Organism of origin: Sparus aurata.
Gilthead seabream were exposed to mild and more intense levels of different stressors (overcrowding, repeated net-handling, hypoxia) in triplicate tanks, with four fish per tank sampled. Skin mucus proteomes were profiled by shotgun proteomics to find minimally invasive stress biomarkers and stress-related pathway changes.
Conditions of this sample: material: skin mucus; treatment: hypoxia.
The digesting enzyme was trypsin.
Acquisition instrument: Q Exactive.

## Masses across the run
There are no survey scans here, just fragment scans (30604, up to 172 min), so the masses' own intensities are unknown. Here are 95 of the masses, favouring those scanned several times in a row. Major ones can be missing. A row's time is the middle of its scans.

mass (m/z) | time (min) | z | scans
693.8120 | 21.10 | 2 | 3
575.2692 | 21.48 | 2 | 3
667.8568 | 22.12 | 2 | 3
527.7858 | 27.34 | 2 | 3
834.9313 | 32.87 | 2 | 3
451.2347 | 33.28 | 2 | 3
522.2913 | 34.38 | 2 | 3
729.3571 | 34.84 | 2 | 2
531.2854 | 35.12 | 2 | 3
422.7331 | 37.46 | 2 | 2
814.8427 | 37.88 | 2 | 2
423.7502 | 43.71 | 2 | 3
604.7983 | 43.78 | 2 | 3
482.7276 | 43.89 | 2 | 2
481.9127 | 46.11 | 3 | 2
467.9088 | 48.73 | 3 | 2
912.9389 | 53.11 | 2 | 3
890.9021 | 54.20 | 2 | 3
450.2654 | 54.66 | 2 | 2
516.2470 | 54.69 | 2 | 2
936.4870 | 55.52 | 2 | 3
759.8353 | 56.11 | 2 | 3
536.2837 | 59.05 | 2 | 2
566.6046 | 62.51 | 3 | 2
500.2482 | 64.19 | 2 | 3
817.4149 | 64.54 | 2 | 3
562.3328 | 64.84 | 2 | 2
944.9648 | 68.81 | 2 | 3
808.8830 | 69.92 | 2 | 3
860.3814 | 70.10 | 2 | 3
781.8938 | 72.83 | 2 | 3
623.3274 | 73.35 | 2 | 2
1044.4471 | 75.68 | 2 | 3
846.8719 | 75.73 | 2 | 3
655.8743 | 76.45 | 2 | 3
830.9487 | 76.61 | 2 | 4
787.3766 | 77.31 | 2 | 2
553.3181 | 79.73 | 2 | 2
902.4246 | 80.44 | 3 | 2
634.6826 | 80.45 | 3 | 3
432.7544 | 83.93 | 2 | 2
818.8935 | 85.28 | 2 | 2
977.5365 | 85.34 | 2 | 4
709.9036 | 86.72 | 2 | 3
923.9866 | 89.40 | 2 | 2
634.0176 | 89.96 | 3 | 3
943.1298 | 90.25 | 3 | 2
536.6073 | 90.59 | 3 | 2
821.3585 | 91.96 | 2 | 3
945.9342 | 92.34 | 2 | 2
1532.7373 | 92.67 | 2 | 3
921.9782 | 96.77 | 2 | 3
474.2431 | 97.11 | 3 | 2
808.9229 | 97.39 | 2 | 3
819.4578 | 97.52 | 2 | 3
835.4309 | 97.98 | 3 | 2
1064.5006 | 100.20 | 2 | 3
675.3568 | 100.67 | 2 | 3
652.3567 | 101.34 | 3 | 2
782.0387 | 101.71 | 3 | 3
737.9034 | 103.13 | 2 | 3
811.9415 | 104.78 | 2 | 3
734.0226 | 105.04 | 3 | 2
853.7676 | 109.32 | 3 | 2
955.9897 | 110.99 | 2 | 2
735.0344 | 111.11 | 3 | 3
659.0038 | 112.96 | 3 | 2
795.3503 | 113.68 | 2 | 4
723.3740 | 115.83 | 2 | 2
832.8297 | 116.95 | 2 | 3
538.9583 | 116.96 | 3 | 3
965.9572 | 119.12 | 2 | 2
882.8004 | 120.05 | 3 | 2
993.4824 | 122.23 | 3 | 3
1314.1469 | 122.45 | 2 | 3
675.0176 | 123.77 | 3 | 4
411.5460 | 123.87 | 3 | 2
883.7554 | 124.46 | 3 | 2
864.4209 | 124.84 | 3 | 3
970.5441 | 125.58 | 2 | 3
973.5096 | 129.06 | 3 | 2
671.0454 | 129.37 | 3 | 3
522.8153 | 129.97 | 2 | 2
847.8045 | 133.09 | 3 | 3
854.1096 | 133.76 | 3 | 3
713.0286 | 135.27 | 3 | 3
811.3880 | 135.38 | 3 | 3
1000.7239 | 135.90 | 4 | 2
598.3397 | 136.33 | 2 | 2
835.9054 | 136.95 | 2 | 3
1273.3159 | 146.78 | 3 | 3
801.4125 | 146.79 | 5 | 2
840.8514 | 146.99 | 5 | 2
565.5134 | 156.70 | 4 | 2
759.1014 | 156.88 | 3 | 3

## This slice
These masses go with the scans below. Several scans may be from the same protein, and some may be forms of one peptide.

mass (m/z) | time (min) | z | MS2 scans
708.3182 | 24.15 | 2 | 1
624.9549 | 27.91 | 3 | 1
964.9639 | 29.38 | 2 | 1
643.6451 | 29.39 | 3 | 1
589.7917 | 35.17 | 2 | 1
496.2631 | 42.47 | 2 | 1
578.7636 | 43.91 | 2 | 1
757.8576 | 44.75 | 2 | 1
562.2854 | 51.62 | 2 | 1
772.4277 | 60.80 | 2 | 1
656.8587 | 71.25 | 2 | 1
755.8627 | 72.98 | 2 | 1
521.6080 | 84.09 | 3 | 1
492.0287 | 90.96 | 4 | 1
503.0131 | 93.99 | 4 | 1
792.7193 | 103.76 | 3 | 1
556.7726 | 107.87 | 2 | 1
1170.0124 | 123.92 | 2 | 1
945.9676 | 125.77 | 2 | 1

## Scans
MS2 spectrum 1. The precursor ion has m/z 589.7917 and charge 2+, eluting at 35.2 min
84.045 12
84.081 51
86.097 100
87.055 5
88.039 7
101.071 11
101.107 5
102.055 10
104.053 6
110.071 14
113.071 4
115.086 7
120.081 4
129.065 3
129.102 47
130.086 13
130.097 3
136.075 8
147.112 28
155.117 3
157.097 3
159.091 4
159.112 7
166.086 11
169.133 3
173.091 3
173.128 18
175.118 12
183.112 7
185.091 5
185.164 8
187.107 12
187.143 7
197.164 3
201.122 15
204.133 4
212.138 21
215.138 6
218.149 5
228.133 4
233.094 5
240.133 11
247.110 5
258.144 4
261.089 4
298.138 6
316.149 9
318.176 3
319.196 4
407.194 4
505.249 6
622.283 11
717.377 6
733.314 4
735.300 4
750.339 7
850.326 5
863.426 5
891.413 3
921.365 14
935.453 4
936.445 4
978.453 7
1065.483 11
Peak labels: {"y1+": 147.112, "y3+": 407.194, "y5+": 622.283, "y6+": 750.339, "y7+": 863.426, "y8+": 978.453, "y9+": 1065.483, "b2+": 201.122, "b3+": 316.149, "y1-H2O+": 129.102, "y1-NH3+": 130.086, "y2-H2O+": 258.144, "y6-NH3+": 733.314, "b2-H2O+": 183.112, "b3-H2O+": 298.138, "a2+": 173.128, "immonium E-H2O": 84.045, "immonium K-NH3": 84.081, "immonium L/I": 86.097, "immonium D": 88.039, "immonium Q": 101.071, "immonium K": 101.107, "immonium E": 102.055, "immonium M": 104.053}
Leading candidate: ISDIQSQMEK - 0.99
Source protein: ATP-dependent RNA helicase (DDX18, A0A671WAQ3)

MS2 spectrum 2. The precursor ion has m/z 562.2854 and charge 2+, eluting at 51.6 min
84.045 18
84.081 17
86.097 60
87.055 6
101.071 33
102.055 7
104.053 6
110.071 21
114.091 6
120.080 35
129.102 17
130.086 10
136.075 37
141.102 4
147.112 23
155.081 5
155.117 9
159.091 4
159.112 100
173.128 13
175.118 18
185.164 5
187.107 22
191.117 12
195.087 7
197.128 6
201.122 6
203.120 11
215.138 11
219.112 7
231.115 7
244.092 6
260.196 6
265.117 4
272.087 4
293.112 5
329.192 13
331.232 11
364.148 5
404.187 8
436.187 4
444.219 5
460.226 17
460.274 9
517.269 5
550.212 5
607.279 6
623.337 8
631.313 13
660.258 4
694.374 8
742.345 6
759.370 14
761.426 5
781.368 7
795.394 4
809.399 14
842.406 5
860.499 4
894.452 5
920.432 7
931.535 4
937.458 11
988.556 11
Peak labels: {"y1+": 147.112, "y2+": 260.196, "y3+": 331.232, "y4+": 460.274, "y5+": 623.337, "y6+": 694.374, "y7+": 809.399, "y8+": 937.458, "b2+": 187.107, "y1-H2O+": 129.102, "y1-NH3+": 130.086, "y8-NH3+": 920.432, "y8-H2O++": 460.226, "a2+": 159.112, "internal QD": 244.092, "internal YE-CO": 265.117, "internal YE": 293.112, "internal AYE": 364.148, "immonium E-H2O": 84.045, "immonium K-NH3": 84.081, "immonium L/I": 86.097, "immonium Q": 101.071, "immonium E": 102.055, "immonium Y": 136.075}
Leading candidate: SVQDAYEAIK - 0.99
Source protein: Methylthioribose-1-phosphate isomerase (MRI1, A0A671TKU8)

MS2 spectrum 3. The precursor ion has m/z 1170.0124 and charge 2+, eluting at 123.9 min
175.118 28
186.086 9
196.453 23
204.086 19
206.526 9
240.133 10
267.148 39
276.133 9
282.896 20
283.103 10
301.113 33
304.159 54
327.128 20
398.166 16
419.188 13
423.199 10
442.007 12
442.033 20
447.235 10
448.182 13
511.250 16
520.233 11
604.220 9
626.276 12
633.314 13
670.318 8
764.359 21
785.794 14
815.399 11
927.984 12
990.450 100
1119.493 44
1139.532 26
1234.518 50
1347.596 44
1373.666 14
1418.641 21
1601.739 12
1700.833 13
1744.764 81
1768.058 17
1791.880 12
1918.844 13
Peak labels: {"y1+": 175.118, "y2+": 304.159, "y3+": 419.188, "y4+": 520.233, "y5+": 633.314, "y6+": 764.359, "y8+": 990.450, "y9+": 1119.493, "y10+": 1234.518, "y11+": 1347.596, "y12+": 1418.641, "y15+": 1744.764, "b3+": 423.199, "a2+": 267.148, "internal QG": 186.086, "internal FQ": 276.133, "internal QGD": 301.113, "internal PDN": 327.128, "internal QGDP": 398.166, "internal FQGD": 448.182, "internal PDNAL": 511.250, "internal PDNALD": 626.276}
Leading candidate: FFQGDPDNALDEPEMLTDER - 0.99
Source protein: DNA (cytosine-5)-methyltransferase (DNMT1, A0A671WWL9)

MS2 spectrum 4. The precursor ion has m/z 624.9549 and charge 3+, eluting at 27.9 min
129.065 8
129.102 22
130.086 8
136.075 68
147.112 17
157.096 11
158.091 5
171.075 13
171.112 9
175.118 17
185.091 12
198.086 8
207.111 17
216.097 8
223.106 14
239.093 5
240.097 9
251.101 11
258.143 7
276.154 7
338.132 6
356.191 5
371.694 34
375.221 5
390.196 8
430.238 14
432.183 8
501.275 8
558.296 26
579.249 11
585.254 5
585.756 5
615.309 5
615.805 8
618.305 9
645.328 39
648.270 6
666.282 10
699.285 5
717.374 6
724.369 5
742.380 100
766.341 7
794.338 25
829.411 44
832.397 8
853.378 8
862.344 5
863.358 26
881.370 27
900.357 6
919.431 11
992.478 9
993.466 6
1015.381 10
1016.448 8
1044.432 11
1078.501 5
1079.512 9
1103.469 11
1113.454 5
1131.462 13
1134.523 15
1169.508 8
Peak labels: {"y1+": 175.118, "y4+": 430.238, "y5+": 501.275, "y6+": 558.296, "y7+": 645.328, "y8+": 742.380, "y8++": 371.694, "y9+": 829.411, "y10+": 992.478, "y11+": 1079.512, "b5+": 579.249, "b6+": 666.282, "b7+": 794.338, "b8+": 881.370, "b9+": 1044.432, "b10+": 1131.462, "y1-NH3+": 158.091, "y3-NH3+": 356.191, "y4-NH3++": 207.111, "y8-H2O+": 724.369, "b6-H2O+": 648.270, "b8-H2O+": 863.358, "b8-H2O++": 432.183, "b10-H2O+": 1113.454, "a7+": 766.341, "a8+": 853.378, "a10+": 1103.469, "internal GA": 129.065, "internal SP-CO": 157.096, "internal SP": 185.091, "internal SQ-H2O": 198.086, "internal SQ": 216.097, "internal YS-CO": 223.106, "internal YS": 251.101, "internal YSS": 338.132, "immonium Y": 136.075}
Leading candidate: GRDYSSQSYSPSGAGPTR - 0.99
Source protein: Keratin, type II cytoskeletal 8 (LOC115577207, A0A671WU88) (or a close relative)

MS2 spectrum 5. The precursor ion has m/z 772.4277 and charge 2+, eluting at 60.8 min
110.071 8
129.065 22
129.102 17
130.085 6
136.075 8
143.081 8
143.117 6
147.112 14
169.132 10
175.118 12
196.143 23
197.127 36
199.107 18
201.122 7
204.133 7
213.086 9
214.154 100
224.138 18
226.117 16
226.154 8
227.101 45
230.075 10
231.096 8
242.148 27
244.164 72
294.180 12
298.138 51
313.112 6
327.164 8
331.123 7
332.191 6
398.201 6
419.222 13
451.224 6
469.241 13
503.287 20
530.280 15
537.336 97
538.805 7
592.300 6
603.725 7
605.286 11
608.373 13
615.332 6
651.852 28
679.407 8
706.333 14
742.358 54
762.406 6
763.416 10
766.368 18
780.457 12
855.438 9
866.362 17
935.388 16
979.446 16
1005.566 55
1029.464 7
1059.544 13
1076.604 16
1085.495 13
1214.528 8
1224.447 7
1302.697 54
Peak labels: {"y1+": 147.112, "y2+": 244.164, "y5+": 537.336, "y6+": 608.373, "y7+": 679.407, "y8+": 780.457, "y10+": 1005.566, "y10++": 503.287, "y11+": 1076.604, "y11++": 538.805, "y13+": 1302.697, "y13++": 651.852, "b2+": 242.148, "y1-H2O+": 129.102, "y1-NH3+": 130.085, "y2-H2O+": 226.154, "b2-H2O+": 224.138, "a2+": 214.154, "p-H2O++": 763.416, "internal AA": 143.081, "internal PV-CO": 169.132, "internal PV": 197.127, "internal PE-CO": 199.107, "internal PQ": 226.117, "internal PE": 227.101, "internal PPV": 294.180, "internal PEA": 298.138, "internal PQT": 327.164, "internal APQT": 398.201, "internal PQTAA": 469.241}
Leading candidate: QIPEAPQTAAPPVPK - 0.99
Source protein: Family with sequence similarity 83 member G (FAM83G, A0A671V3V3)

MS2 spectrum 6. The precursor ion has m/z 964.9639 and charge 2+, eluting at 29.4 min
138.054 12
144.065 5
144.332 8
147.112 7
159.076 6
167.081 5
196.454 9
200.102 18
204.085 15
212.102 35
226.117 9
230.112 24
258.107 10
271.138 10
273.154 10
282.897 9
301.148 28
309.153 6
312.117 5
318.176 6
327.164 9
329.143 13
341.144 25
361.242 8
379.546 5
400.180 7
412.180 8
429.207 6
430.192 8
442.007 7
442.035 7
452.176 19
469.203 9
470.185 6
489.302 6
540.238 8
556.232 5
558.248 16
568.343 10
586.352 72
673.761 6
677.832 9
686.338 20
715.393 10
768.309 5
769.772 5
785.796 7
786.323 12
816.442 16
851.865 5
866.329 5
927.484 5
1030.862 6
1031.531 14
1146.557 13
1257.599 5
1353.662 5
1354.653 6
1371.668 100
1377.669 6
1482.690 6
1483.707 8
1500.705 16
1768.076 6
Peak labels: {"y1+": 147.112, "y3+": 361.242, "y4+": 489.302, "y5+": 586.352, "y6+": 715.393, "y7+": 816.442, "y9+": 1031.531, "y10+": 1146.557, "y12+": 1371.668, "y12++": 686.338, "y13+": 1500.705, "b2+": 159.076, "b3+": 230.112, "b4+": 301.148, "b5+": 429.207, "b6+": 558.248, "y5-H2O+": 568.343, "y11-NH3+": 1257.599, "y12-H2O+": 1353.662, "y12-NH3+": 1354.653, "y13-H2O+": 1482.690, "b3-H2O+": 212.102, "b5-NH3+": 412.180, "b6-H2O+": 540.238, "a4+": 273.154, "internal AQ": 200.102, "internal PQ": 226.117, "internal QE": 258.107, "internal AAQ": 271.138, "internal PQT-H2O": 309.153, "internal PQT": 327.164, "internal AQE": 329.143, "internal PQD": 341.144, "internal AAQE": 400.180, "internal EPQD": 470.185, "internal PQDSQ": 556.232}
Leading candidate: ASAAQEPQDSQTEPQTLK - 0.99
Source protein: DNA (cytosine-5)-methyltransferase (DNMT1, A0A671WWL9)

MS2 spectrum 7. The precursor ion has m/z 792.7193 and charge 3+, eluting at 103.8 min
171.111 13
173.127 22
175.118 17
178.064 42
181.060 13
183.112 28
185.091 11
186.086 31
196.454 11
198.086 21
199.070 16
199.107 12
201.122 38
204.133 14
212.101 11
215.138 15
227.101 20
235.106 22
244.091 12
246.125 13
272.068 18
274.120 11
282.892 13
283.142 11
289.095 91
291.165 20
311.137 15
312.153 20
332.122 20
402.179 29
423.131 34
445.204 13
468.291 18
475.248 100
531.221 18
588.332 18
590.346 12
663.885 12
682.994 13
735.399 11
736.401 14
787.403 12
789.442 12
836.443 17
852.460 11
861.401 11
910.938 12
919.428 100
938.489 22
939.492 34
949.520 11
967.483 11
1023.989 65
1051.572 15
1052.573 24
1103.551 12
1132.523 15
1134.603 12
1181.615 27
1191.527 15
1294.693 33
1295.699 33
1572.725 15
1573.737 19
Peak labels: {"y2+": 204.133, "y3+": 291.165, "y5+": 475.248, "y6+": 588.332, "y7+": 735.399, "y8+": 836.443, "y9+": 967.483, "y16++": 861.401, "y17++": 910.938, "y19++": 1023.989, "y19+++": 682.994, "b2+": 201.122, "b2-H2O+": 183.112, "b3-H2O+": 312.153, "a2+": 173.127}
Leading candidate: LSEPEVGRPEDEAMTFLPSSGK - 0.99
Source protein: Striatin (strn, A0A671VTP7)
Likely interfering peptide: C[+57.0215]QLEISFNTLQTK (2+, m/z 791.40): b2+ 289.095, b3+ 402.179, b4+ 531.221, y5+ 590.346, y8+ 938.489, y9+ 1051.572

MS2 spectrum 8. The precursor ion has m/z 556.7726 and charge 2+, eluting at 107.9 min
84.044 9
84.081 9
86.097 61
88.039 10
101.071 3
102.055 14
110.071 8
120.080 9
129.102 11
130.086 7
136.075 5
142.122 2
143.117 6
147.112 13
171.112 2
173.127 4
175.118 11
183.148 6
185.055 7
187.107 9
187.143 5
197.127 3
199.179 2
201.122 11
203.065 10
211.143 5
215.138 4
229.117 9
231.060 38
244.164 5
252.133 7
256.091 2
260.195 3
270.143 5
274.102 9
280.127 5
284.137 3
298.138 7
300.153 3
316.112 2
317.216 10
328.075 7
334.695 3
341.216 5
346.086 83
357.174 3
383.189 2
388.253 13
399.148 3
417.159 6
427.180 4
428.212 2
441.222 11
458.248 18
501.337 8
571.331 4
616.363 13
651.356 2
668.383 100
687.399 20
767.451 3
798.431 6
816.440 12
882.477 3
Peak labels: {"y1+": 175.118, "y3+": 458.248, "y4+": 571.331, "y5+": 668.383, "y5++": 334.695, "y6+": 767.451, "y7+": 882.477, "b2+": 231.060, "b3+": 346.086, "y3-NH3+": 441.222, "y5-NH3+": 651.356, "b3-H2O+": 328.075, "a1+": 88.039, "a2+": 203.065, "internal PL-CO": 183.148, "internal VP": 197.127, "internal PL": 211.143, "internal PW": 284.137, "internal DDVP": 427.180, "immonium L/I": 86.097}
Leading candidate: DDDVPLPWR - 0.99
Source protein: 3'-phosphoadenosine 5'-phosphosulfate synthase 1 (PAPSS1, A0A671WZ79)

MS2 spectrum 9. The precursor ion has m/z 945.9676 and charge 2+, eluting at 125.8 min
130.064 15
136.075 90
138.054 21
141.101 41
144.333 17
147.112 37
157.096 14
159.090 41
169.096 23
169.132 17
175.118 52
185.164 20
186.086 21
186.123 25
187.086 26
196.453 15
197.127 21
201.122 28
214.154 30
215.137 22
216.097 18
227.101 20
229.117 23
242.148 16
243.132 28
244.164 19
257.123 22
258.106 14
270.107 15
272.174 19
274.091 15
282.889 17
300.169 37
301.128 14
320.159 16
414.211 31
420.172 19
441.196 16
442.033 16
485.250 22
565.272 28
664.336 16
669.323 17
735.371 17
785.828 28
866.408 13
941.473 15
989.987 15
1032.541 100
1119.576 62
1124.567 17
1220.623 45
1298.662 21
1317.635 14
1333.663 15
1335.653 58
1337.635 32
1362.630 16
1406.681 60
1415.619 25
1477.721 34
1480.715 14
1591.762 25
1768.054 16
Peak labels: {"y1+": 175.118, "y4+": 565.272, "y5+": 664.336, "y6+": 735.371, "y9+": 1032.541, "y10+": 1119.576, "y11+": 1220.623, "y12+": 1335.653, "y13+": 1406.681, "y14+": 1477.721, "y15+": 1591.762, "b2+": 300.169, "b3+": 414.211, "b4+": 485.250, "y12-H2O+": 1317.635, "a2+": 272.174, "internal NAA": 257.123, "internal AAD": 258.106, "immonium W": 159.090}
Leading candidate: LWNAADTSPSLAVFNER - 0.99
Source protein: Striatin (strn, A0A671VTP7)

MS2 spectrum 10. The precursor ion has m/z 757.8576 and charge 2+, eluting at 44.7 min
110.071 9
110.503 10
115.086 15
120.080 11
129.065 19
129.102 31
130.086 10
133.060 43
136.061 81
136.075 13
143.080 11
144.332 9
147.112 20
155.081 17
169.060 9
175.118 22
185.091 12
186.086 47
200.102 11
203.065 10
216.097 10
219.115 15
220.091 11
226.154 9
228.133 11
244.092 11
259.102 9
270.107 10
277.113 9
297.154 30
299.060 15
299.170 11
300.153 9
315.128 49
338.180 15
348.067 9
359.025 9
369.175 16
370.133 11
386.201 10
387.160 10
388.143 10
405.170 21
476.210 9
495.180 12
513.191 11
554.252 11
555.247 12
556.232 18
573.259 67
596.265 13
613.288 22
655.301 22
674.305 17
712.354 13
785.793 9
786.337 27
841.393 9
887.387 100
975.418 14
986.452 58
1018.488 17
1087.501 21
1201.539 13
Peak labels: {"y1+": 133.060, "y2+": 220.091, "y3+": 277.113, "y4+": 405.170, "y5+": 476.210, "y6+": 573.259, "y7+": 674.305, "b2+": 186.086, "b3+": 315.128, "b6+": 613.288, "b7+": 712.354, "b8+": 841.393, "y2-NH3+": 203.065, "y3-H2O+": 259.102, "y4-H2O+": 387.160, "y4-NH3+": 388.143, "y6-H2O+": 555.247, "y6-NH3+": 556.232, "b2-NH3+": 169.060, "b6-NH3+": 596.265, "internal PAQ": 297.154, "internal VQA": 299.170, "internal AEV": 300.153}
Leading candidate: NAEVQAVETPAQGSN - 0.99
Source protein: DNA fragmentation factor, alpha polypeptide (DFFA, A0A671V0B4)

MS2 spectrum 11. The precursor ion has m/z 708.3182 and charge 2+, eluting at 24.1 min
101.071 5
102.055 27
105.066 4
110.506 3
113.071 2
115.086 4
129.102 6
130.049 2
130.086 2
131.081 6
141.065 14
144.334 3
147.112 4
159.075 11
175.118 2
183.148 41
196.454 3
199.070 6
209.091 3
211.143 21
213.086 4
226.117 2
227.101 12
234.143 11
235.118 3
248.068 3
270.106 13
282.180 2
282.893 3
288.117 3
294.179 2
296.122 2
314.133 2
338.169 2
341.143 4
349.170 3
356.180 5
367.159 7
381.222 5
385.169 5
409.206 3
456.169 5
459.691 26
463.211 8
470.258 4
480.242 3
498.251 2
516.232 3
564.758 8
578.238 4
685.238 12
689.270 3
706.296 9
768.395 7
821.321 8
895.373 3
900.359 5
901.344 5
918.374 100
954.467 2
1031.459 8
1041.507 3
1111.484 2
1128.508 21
Peak labels: {"y1+": 147.112, "y2+": 234.143, "y3+": 349.170, "y4+": 463.211, "y5+": 578.238, "y6+": 706.296, "y7+": 821.321, "y8+": 918.374, "y8++": 459.691, "y9+": 1031.459, "y9++": 516.232, "y10+": 1128.508, "y10++": 564.758, "b2+": 159.075, "b3+": 288.117, "b4+": 385.169, "b5+": 498.251, "y1-H2O+": 129.102, "y1-NH3+": 130.086, "y6-NH3+": 689.270, "y8-H2O+": 900.359, "y8-NH3+": 901.344, "y10-NH3+": 1111.484, "b2-H2O+": 141.065, "b3-H2O+": 270.106, "b4-H2O+": 367.159, "b5-H2O+": 480.242, "a2+": 131.081, "a5+": 470.258, "internal PL-CO": 183.148, "internal EP-H2O": 209.091, "internal PL": 211.143, "internal PD": 213.086, "internal EP": 227.101, "internal SEP-H2O": 296.122, "internal SEP": 314.133, "internal PDQ": 341.143, "internal PDQD": 456.169, "internal PDQDND": 685.238, "immonium Q": 101.071, "immonium E": 102.055}
Leading candidate: ASEPLPDQDNDSK - 0.99
Source protein: DNA (cytosine-5)-methyltransferase (DNMT1, A0A671WWL9)

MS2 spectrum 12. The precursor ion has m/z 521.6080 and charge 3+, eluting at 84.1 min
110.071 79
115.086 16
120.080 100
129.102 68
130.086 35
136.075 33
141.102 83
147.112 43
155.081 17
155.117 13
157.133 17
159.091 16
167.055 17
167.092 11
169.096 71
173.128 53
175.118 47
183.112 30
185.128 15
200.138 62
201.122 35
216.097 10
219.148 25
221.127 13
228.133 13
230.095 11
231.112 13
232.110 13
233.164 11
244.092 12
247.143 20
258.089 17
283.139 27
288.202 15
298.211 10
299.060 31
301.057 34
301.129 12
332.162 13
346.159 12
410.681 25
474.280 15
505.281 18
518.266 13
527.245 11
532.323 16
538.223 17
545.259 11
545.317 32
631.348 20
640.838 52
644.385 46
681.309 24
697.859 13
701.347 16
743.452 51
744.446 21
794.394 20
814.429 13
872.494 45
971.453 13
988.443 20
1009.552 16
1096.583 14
Peak labels: {"y1+": 175.118, "y2+": 288.202, "y3+": 474.280, "y4+": 545.317, "y5+": 644.385, "y6+": 743.452, "y7+": 872.494, "y8+": 1009.552, "y8++": 505.281, "y9+": 1096.583, "y11++": 640.838, "y12++": 697.859, "b2+": 169.096, "b3+": 283.139, "b7++": 346.159, "b8++": 410.681, "a2+": 141.102, "internal PSSHE": 538.223, "immonium H": 110.071, "immonium W": 159.091}
Leading candidate: PANPSSHEVVAWIR - 0.99
Source protein: H/ACA ribonucleoprotein complex subunit DKC1 (dkc1, A0A671YGE6)

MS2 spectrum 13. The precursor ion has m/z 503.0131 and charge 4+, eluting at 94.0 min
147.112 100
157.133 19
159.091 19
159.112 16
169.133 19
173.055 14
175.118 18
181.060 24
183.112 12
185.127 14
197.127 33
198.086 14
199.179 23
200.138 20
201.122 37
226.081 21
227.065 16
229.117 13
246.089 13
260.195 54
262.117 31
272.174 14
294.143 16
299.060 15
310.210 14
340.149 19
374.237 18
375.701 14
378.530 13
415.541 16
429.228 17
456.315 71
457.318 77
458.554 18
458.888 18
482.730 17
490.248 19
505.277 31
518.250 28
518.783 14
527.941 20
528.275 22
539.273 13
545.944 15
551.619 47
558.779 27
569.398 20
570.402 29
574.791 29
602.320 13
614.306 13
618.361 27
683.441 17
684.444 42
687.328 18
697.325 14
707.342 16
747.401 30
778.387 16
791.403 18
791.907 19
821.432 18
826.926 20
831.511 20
Peak labels: {"y1+": 147.112, "y2+": 260.195, "y3+": 374.237, "y4+": 505.277, "y5+": 618.361, "y6+": 747.401, "y13++": 791.403, "y13+++": 527.941, "y14++": 826.926, "y14+++": 551.619, "y7-H2O++": 429.228, "b2-H2O+": 226.081, "b2-NH3+": 227.065, "b3-NH3+": 340.149, "b9-H2O++": 490.248, "b10-H2O++": 558.779, "b12-H2O++": 687.328, "y13+++ isotope": 528.275, "y13++ isotope": 791.907}
Leading candidate: QDLAGQIRDHQELMNLK - 0.99
Source protein: Keratin, type II cytoskeletal 8 (LOC115577207, A0A671WU88) (or a close relative)

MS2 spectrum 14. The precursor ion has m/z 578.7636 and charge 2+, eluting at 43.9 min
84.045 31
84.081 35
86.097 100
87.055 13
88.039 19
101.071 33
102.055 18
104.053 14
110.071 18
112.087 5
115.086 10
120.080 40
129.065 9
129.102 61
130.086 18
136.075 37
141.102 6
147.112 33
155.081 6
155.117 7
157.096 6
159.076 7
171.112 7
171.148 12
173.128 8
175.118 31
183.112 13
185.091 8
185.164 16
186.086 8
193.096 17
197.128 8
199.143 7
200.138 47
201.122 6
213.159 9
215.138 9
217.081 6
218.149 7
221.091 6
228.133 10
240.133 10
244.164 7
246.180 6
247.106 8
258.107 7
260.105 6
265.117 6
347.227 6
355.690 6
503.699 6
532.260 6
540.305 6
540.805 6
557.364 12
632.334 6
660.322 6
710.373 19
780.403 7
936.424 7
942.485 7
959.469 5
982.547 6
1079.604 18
Peak labels: {"y1+": 175.118, "y4+": 532.260, "y5+": 660.322, "y7+": 936.424, "b2+": 221.091, "a2+": 193.096, "immonium E-H2O": 84.045, "immonium Q": 101.071, "immonium E": 102.055, "immonium H": 110.071, "immonium R-NH3": 112.087, "immonium F": 120.080, "immonium Y": 136.075}
Leading candidate: GYFEQYGHR - 0.95
Source protein: GDP-L-fucose synthase (GFUS, A0A671UV42)

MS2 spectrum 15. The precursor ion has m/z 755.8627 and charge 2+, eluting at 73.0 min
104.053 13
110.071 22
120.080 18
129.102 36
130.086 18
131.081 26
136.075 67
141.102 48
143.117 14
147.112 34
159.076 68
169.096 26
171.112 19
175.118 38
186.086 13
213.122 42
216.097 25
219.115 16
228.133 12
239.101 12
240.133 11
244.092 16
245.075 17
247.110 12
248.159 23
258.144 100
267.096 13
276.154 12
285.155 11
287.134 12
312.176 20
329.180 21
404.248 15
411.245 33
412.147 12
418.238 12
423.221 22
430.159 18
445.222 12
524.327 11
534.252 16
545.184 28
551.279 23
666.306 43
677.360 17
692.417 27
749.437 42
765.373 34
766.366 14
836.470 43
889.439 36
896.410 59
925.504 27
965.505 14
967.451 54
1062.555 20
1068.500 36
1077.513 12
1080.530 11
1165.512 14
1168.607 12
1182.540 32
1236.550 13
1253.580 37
Peak labels: {"y1+": 147.112, "y2+": 276.154, "y3+": 423.221, "y4+": 551.279, "y5+": 666.306, "y6+": 765.373, "y7+": 896.410, "y8+": 967.451, "y9+": 1068.500, "y10+": 1182.540, "y11+": 1253.580, "b2+": 159.076, "b3+": 258.144, "b4+": 329.180, "y1-H2O+": 129.102, "y1-NH3+": 130.086, "y4-NH3+": 534.252, "y10-NH3+": 1165.512, "y11-NH3+": 1236.550, "b3-H2O+": 240.133, "a2+": 131.081, "internal AV-CO": 143.117, "internal AV": 171.112, "internal AN": 186.086, "internal NT": 216.097, "internal DQ": 244.092, "internal VAN": 285.155, "internal ANT": 287.134, "immonium M": 104.053, "immonium F": 120.080}
Leading candidate: SAVANTAMVDQFEK - 0.99
Source protein: ATP synthase subunit d, mitochondrial (ATP5PD, A0A671Z023)

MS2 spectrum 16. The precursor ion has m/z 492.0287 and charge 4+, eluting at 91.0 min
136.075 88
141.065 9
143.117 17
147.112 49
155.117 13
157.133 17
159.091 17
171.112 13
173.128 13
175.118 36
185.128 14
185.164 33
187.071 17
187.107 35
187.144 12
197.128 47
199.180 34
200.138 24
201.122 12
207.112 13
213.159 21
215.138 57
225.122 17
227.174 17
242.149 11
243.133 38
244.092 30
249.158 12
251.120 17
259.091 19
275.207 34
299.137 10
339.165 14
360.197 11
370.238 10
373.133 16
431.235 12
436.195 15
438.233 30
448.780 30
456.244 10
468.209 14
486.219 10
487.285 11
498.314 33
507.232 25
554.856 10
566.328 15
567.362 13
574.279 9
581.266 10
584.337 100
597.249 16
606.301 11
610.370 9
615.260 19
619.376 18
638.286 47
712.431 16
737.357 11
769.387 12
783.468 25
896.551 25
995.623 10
Peak labels: {"y1+": 147.112, "y2+": 275.207, "y4+": 487.285, "y5+": 584.337, "y6+": 712.431, "y7+": 783.468, "y8+": 896.551, "y8++": 448.780, "y9+": 995.623, "y9++": 498.314, "y10++": 554.856, "y10+++": 370.238, "y11++": 619.376, "b2+": 243.133, "b5+": 486.219, "b6+": 615.260, "y3-NH3++": 187.107, "y5-H2O+": 566.328, "y11-H2O++": 610.370, "b2-H2O+": 225.122, "b4-H2O+": 339.165, "b5-H2O+": 468.209, "b6-H2O+": 597.249, "a2+": 215.138, "internal LG-CO": 143.117, "internal LA-CO": 157.133, "internal LG": 171.112, "internal LA": 185.128, "internal IV-CO": 185.164, "internal GE": 187.071, "internal AK": 200.138, "internal IV": 213.159, "internal GGE": 244.092, "internal EE": 259.091, "internal GGEE": 373.133, "internal KPPD": 438.233}
Leading candidate: ELGGEEIEIVLAKPPDKK - 0.99
Source protein: Heterogeneous nuclear ribonucleoprotein R (HNRNPR, A0A671XCU2)

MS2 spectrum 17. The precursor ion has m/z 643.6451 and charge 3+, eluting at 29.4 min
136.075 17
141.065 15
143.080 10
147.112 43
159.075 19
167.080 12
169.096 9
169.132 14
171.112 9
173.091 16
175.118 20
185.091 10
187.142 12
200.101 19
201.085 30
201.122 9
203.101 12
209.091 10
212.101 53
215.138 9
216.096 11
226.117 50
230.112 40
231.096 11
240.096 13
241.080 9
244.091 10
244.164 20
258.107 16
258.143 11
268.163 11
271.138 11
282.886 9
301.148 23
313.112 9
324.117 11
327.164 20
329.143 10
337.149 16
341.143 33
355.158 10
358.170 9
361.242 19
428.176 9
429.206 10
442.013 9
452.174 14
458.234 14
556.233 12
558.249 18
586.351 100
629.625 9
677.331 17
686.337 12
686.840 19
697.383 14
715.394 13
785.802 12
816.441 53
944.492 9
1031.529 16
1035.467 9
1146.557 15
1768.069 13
Same neutral mass as scan 6, at another charge and at about the same time. Recurring here: scan 6's y1+, y3+, y5+, y6+, y7+, y9+, y10+ and y12++.
Peak labels: {"y1+": 147.112, "y3+": 361.242, "y5+": 586.351, "y6+": 715.394, "y7+": 816.441, "y8+": 944.492, "y9+": 1031.529, "y10+": 1146.557, "y12++": 686.337, "b2+": 159.075, "b3+": 230.112, "b4+": 301.148, "b5+": 429.206, "b6+": 558.249, "y6-H2O+": 697.383, "y12-H2O++": 677.331, "b2-H2O+": 141.065, "b3-H2O+": 212.101, "internal AA": 143.080, "internal TL-CO": 187.142, "internal AQ": 200.101, "internal TE-CO": 203.101, "internal TL": 215.138, "internal SQ": 216.096, "internal PQ": 226.117, "internal TE": 231.096, "internal QE-H2O": 240.096, "internal QD": 244.091, "internal QE": 258.107, "internal AAQ": 271.138, "internal PQT": 327.164, "internal AQE": 329.143, "internal QEP-H2O": 337.149, "internal PQD": 341.143, "internal QEP": 355.158, "internal SAAQ": 358.170, "internal PQDS": 428.176, "internal PQDSQ": 556.233, "y12++ isotope": 686.840}
Leading candidate: ASAAQEPQDSQTEPQTLK - 0.99
Source protein: DNA (cytosine-5)-methyltransferase (DNMT1, A0A671WWL9)

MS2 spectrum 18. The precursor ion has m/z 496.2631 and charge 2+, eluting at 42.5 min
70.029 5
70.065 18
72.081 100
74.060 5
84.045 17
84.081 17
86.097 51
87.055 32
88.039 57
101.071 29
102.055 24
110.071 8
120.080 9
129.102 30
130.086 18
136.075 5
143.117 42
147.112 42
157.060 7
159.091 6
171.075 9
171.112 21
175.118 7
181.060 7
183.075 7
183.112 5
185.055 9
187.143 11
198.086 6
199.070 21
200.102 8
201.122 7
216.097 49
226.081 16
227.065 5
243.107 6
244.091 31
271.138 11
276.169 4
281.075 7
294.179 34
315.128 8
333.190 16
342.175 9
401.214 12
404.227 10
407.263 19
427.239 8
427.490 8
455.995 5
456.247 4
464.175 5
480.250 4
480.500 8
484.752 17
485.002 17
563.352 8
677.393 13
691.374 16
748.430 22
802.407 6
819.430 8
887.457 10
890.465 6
Peak labels: {"y1+": 147.112, "y2+": 294.179, "y3+": 407.263, "y5+": 563.352, "y6+": 677.393, "y7+": 748.430, "b2+": 244.091, "b3+": 315.128, "y1-H2O+": 129.102, "y1-NH3+": 130.086, "y2-H2O+": 276.169, "b2-H2O+": 226.081, "b2-NH3+": 227.065, "a1+": 87.055, "a2+": 216.097, "internal ANG": 243.107, "internal NGV": 271.138, "internal ANGV": 342.175, "immonium V": 72.081, "immonium E-H2O": 84.045, "immonium K-NH3": 84.081, "immonium L/I": 86.097, "immonium E": 102.055, "immonium F": 120.080}
Leading candidate: NEANGVIFK - 0.99
Source protein: Glycerol-3-phosphate dehydrogenase [NAD(+)] (LOC115577296, A0A671WUQ5)
Likely interfering peptide: VAQSSLAWK (2+, m/z 495.27): b2+ 171.112, y2+ 333.190, y3+ 404.227, y6+ 691.374, y7+ 819.430, y8+ 890.465

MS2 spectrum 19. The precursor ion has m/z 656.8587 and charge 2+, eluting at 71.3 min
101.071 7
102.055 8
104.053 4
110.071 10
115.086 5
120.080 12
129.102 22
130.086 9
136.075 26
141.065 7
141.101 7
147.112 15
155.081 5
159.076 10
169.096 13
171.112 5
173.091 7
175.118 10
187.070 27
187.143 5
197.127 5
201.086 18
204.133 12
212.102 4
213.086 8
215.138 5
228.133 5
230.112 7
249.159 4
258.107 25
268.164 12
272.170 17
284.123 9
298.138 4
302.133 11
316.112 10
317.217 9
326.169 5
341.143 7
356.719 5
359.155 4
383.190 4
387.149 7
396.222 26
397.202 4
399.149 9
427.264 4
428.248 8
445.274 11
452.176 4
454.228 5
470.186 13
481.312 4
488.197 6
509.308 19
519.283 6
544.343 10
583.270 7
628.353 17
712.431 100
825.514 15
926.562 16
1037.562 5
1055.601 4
Peak labels: {"y1+": 147.112, "y2+": 204.133, "y3+": 317.217, "y4+": 445.274, "y5+": 544.343, "y7+": 712.431, "y7++": 356.719, "y8+": 825.514, "y9+": 926.562, "y10+": 1055.601, "b2+": 187.070, "b3+": 258.107, "b4+": 387.149, "b5+": 488.197, "y1-H2O+": 129.102, "y1-NH3+": 130.086, "y4-H2O+": 427.264, "y4-NH3+": 428.248, "b5-H2O+": 470.186, "b6-H2O+": 583.270, "a2+": 159.076, "a3+": 230.112, "a4+": 359.155, "internal PA-CO": 141.101, "internal PA": 169.096, "internal AV": 171.112, "internal AE-CO": 173.091, "internal TL-CO": 187.143, "internal TL-H2O": 197.127, "internal AE": 201.086, "internal TL": 215.138, "internal VQ": 228.133, "internal PAV": 268.164, "internal AET-H2O": 284.123, "internal AET": 302.133, "internal DAE": 316.112, "internal PAVQ": 396.222, "internal PAVQI": 509.308, "immonium Q": 101.071, "immonium E": 102.055}
Leading candidate: ADAETLPAVQIGK - 0.99
Source protein: 3'-phosphoadenosine 5'-phosphosulfate synthase 1 (PAPSS1, A0A671WZ79)

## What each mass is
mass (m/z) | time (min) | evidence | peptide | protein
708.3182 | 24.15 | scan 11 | ASEPLPDQDNDSK | DNMT1
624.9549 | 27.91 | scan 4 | GRDYSSQSYSPSGAGPTR | Keratin, type II cytoskeletal 8 (A0A671WU88) (or a close relative)
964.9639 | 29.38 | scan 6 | ASAAQEPQDSQTEPQTLK | DNMT1
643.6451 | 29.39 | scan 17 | ASAAQEPQDSQTEPQTLK | DNMT1
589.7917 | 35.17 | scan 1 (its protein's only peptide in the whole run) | ISDIQSQMEK | DDX18 (rests on one peptide)
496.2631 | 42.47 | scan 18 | NEANGVIFK | Glycerol-3-phosphate dehydrogenase [NAD(+)] (A0A671WUQ5)
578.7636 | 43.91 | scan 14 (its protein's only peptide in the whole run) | GYFEQYGHR | GFUS (rests on one peptide)
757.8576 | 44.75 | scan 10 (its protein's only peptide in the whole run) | NAEVQAVETPAQGSN | DFFA (rests on one peptide)
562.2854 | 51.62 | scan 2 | SVQDAYEAIK | MRI1
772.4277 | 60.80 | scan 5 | QIPEAPQTAAPPVPK | FAM83G
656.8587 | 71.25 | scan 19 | ADAETLPAVQIGK | PAPSS1
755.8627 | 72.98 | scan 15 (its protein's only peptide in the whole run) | SAVANTAMVDQFEK | ATP5PD (rests on one peptide)
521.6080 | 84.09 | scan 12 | PANPSSHEVVAWIR | dkc1
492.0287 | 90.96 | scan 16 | ELGGEEIEIVLAKPPDKK | HNRNPR
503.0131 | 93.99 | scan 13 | QDLAGQIRDHQELMNLK | Keratin, type II cytoskeletal 8 (A0A671WU88) (or a close relative)
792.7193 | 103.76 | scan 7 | LSEPEVGRPEDEAMTFLPSSGK | strn
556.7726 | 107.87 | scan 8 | DDDVPLPWR | PAPSS1
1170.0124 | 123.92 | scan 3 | FFQGDPDNALDEPEMLTDER | DNMT1
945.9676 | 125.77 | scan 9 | LWNAADTSPSLAVFNER | strn

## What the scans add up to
- Scans 3, 6, 11 and 17: 3 peptides of DNA (cytosine-5)-methyltransferase (DNMT1, A0A671WWL9). These scans cover residues 250-269, 792-804 and 1009-1026 of its 1538 residues.
- Scans 4 and 13: 2 peptides of Keratin, type II cytoskeletal 8 (LOC115577207, A0A671WU88). These scans cover residues 4-21 and 311-327 of its 434 residues.
- Scans 7 and 9: 2 peptides of Striatin (strn, A0A671VTP7). These scans cover residues 406-427 and 616-632 of its 801 residues.
- Scans 8 and 19: 2 peptides of 3'-phosphoadenosine 5'-phosphosulfate synthase 1 (PAPSS1, A0A671WZ79). These scans cover residues 249-261 and 460-468 of its 624 residues.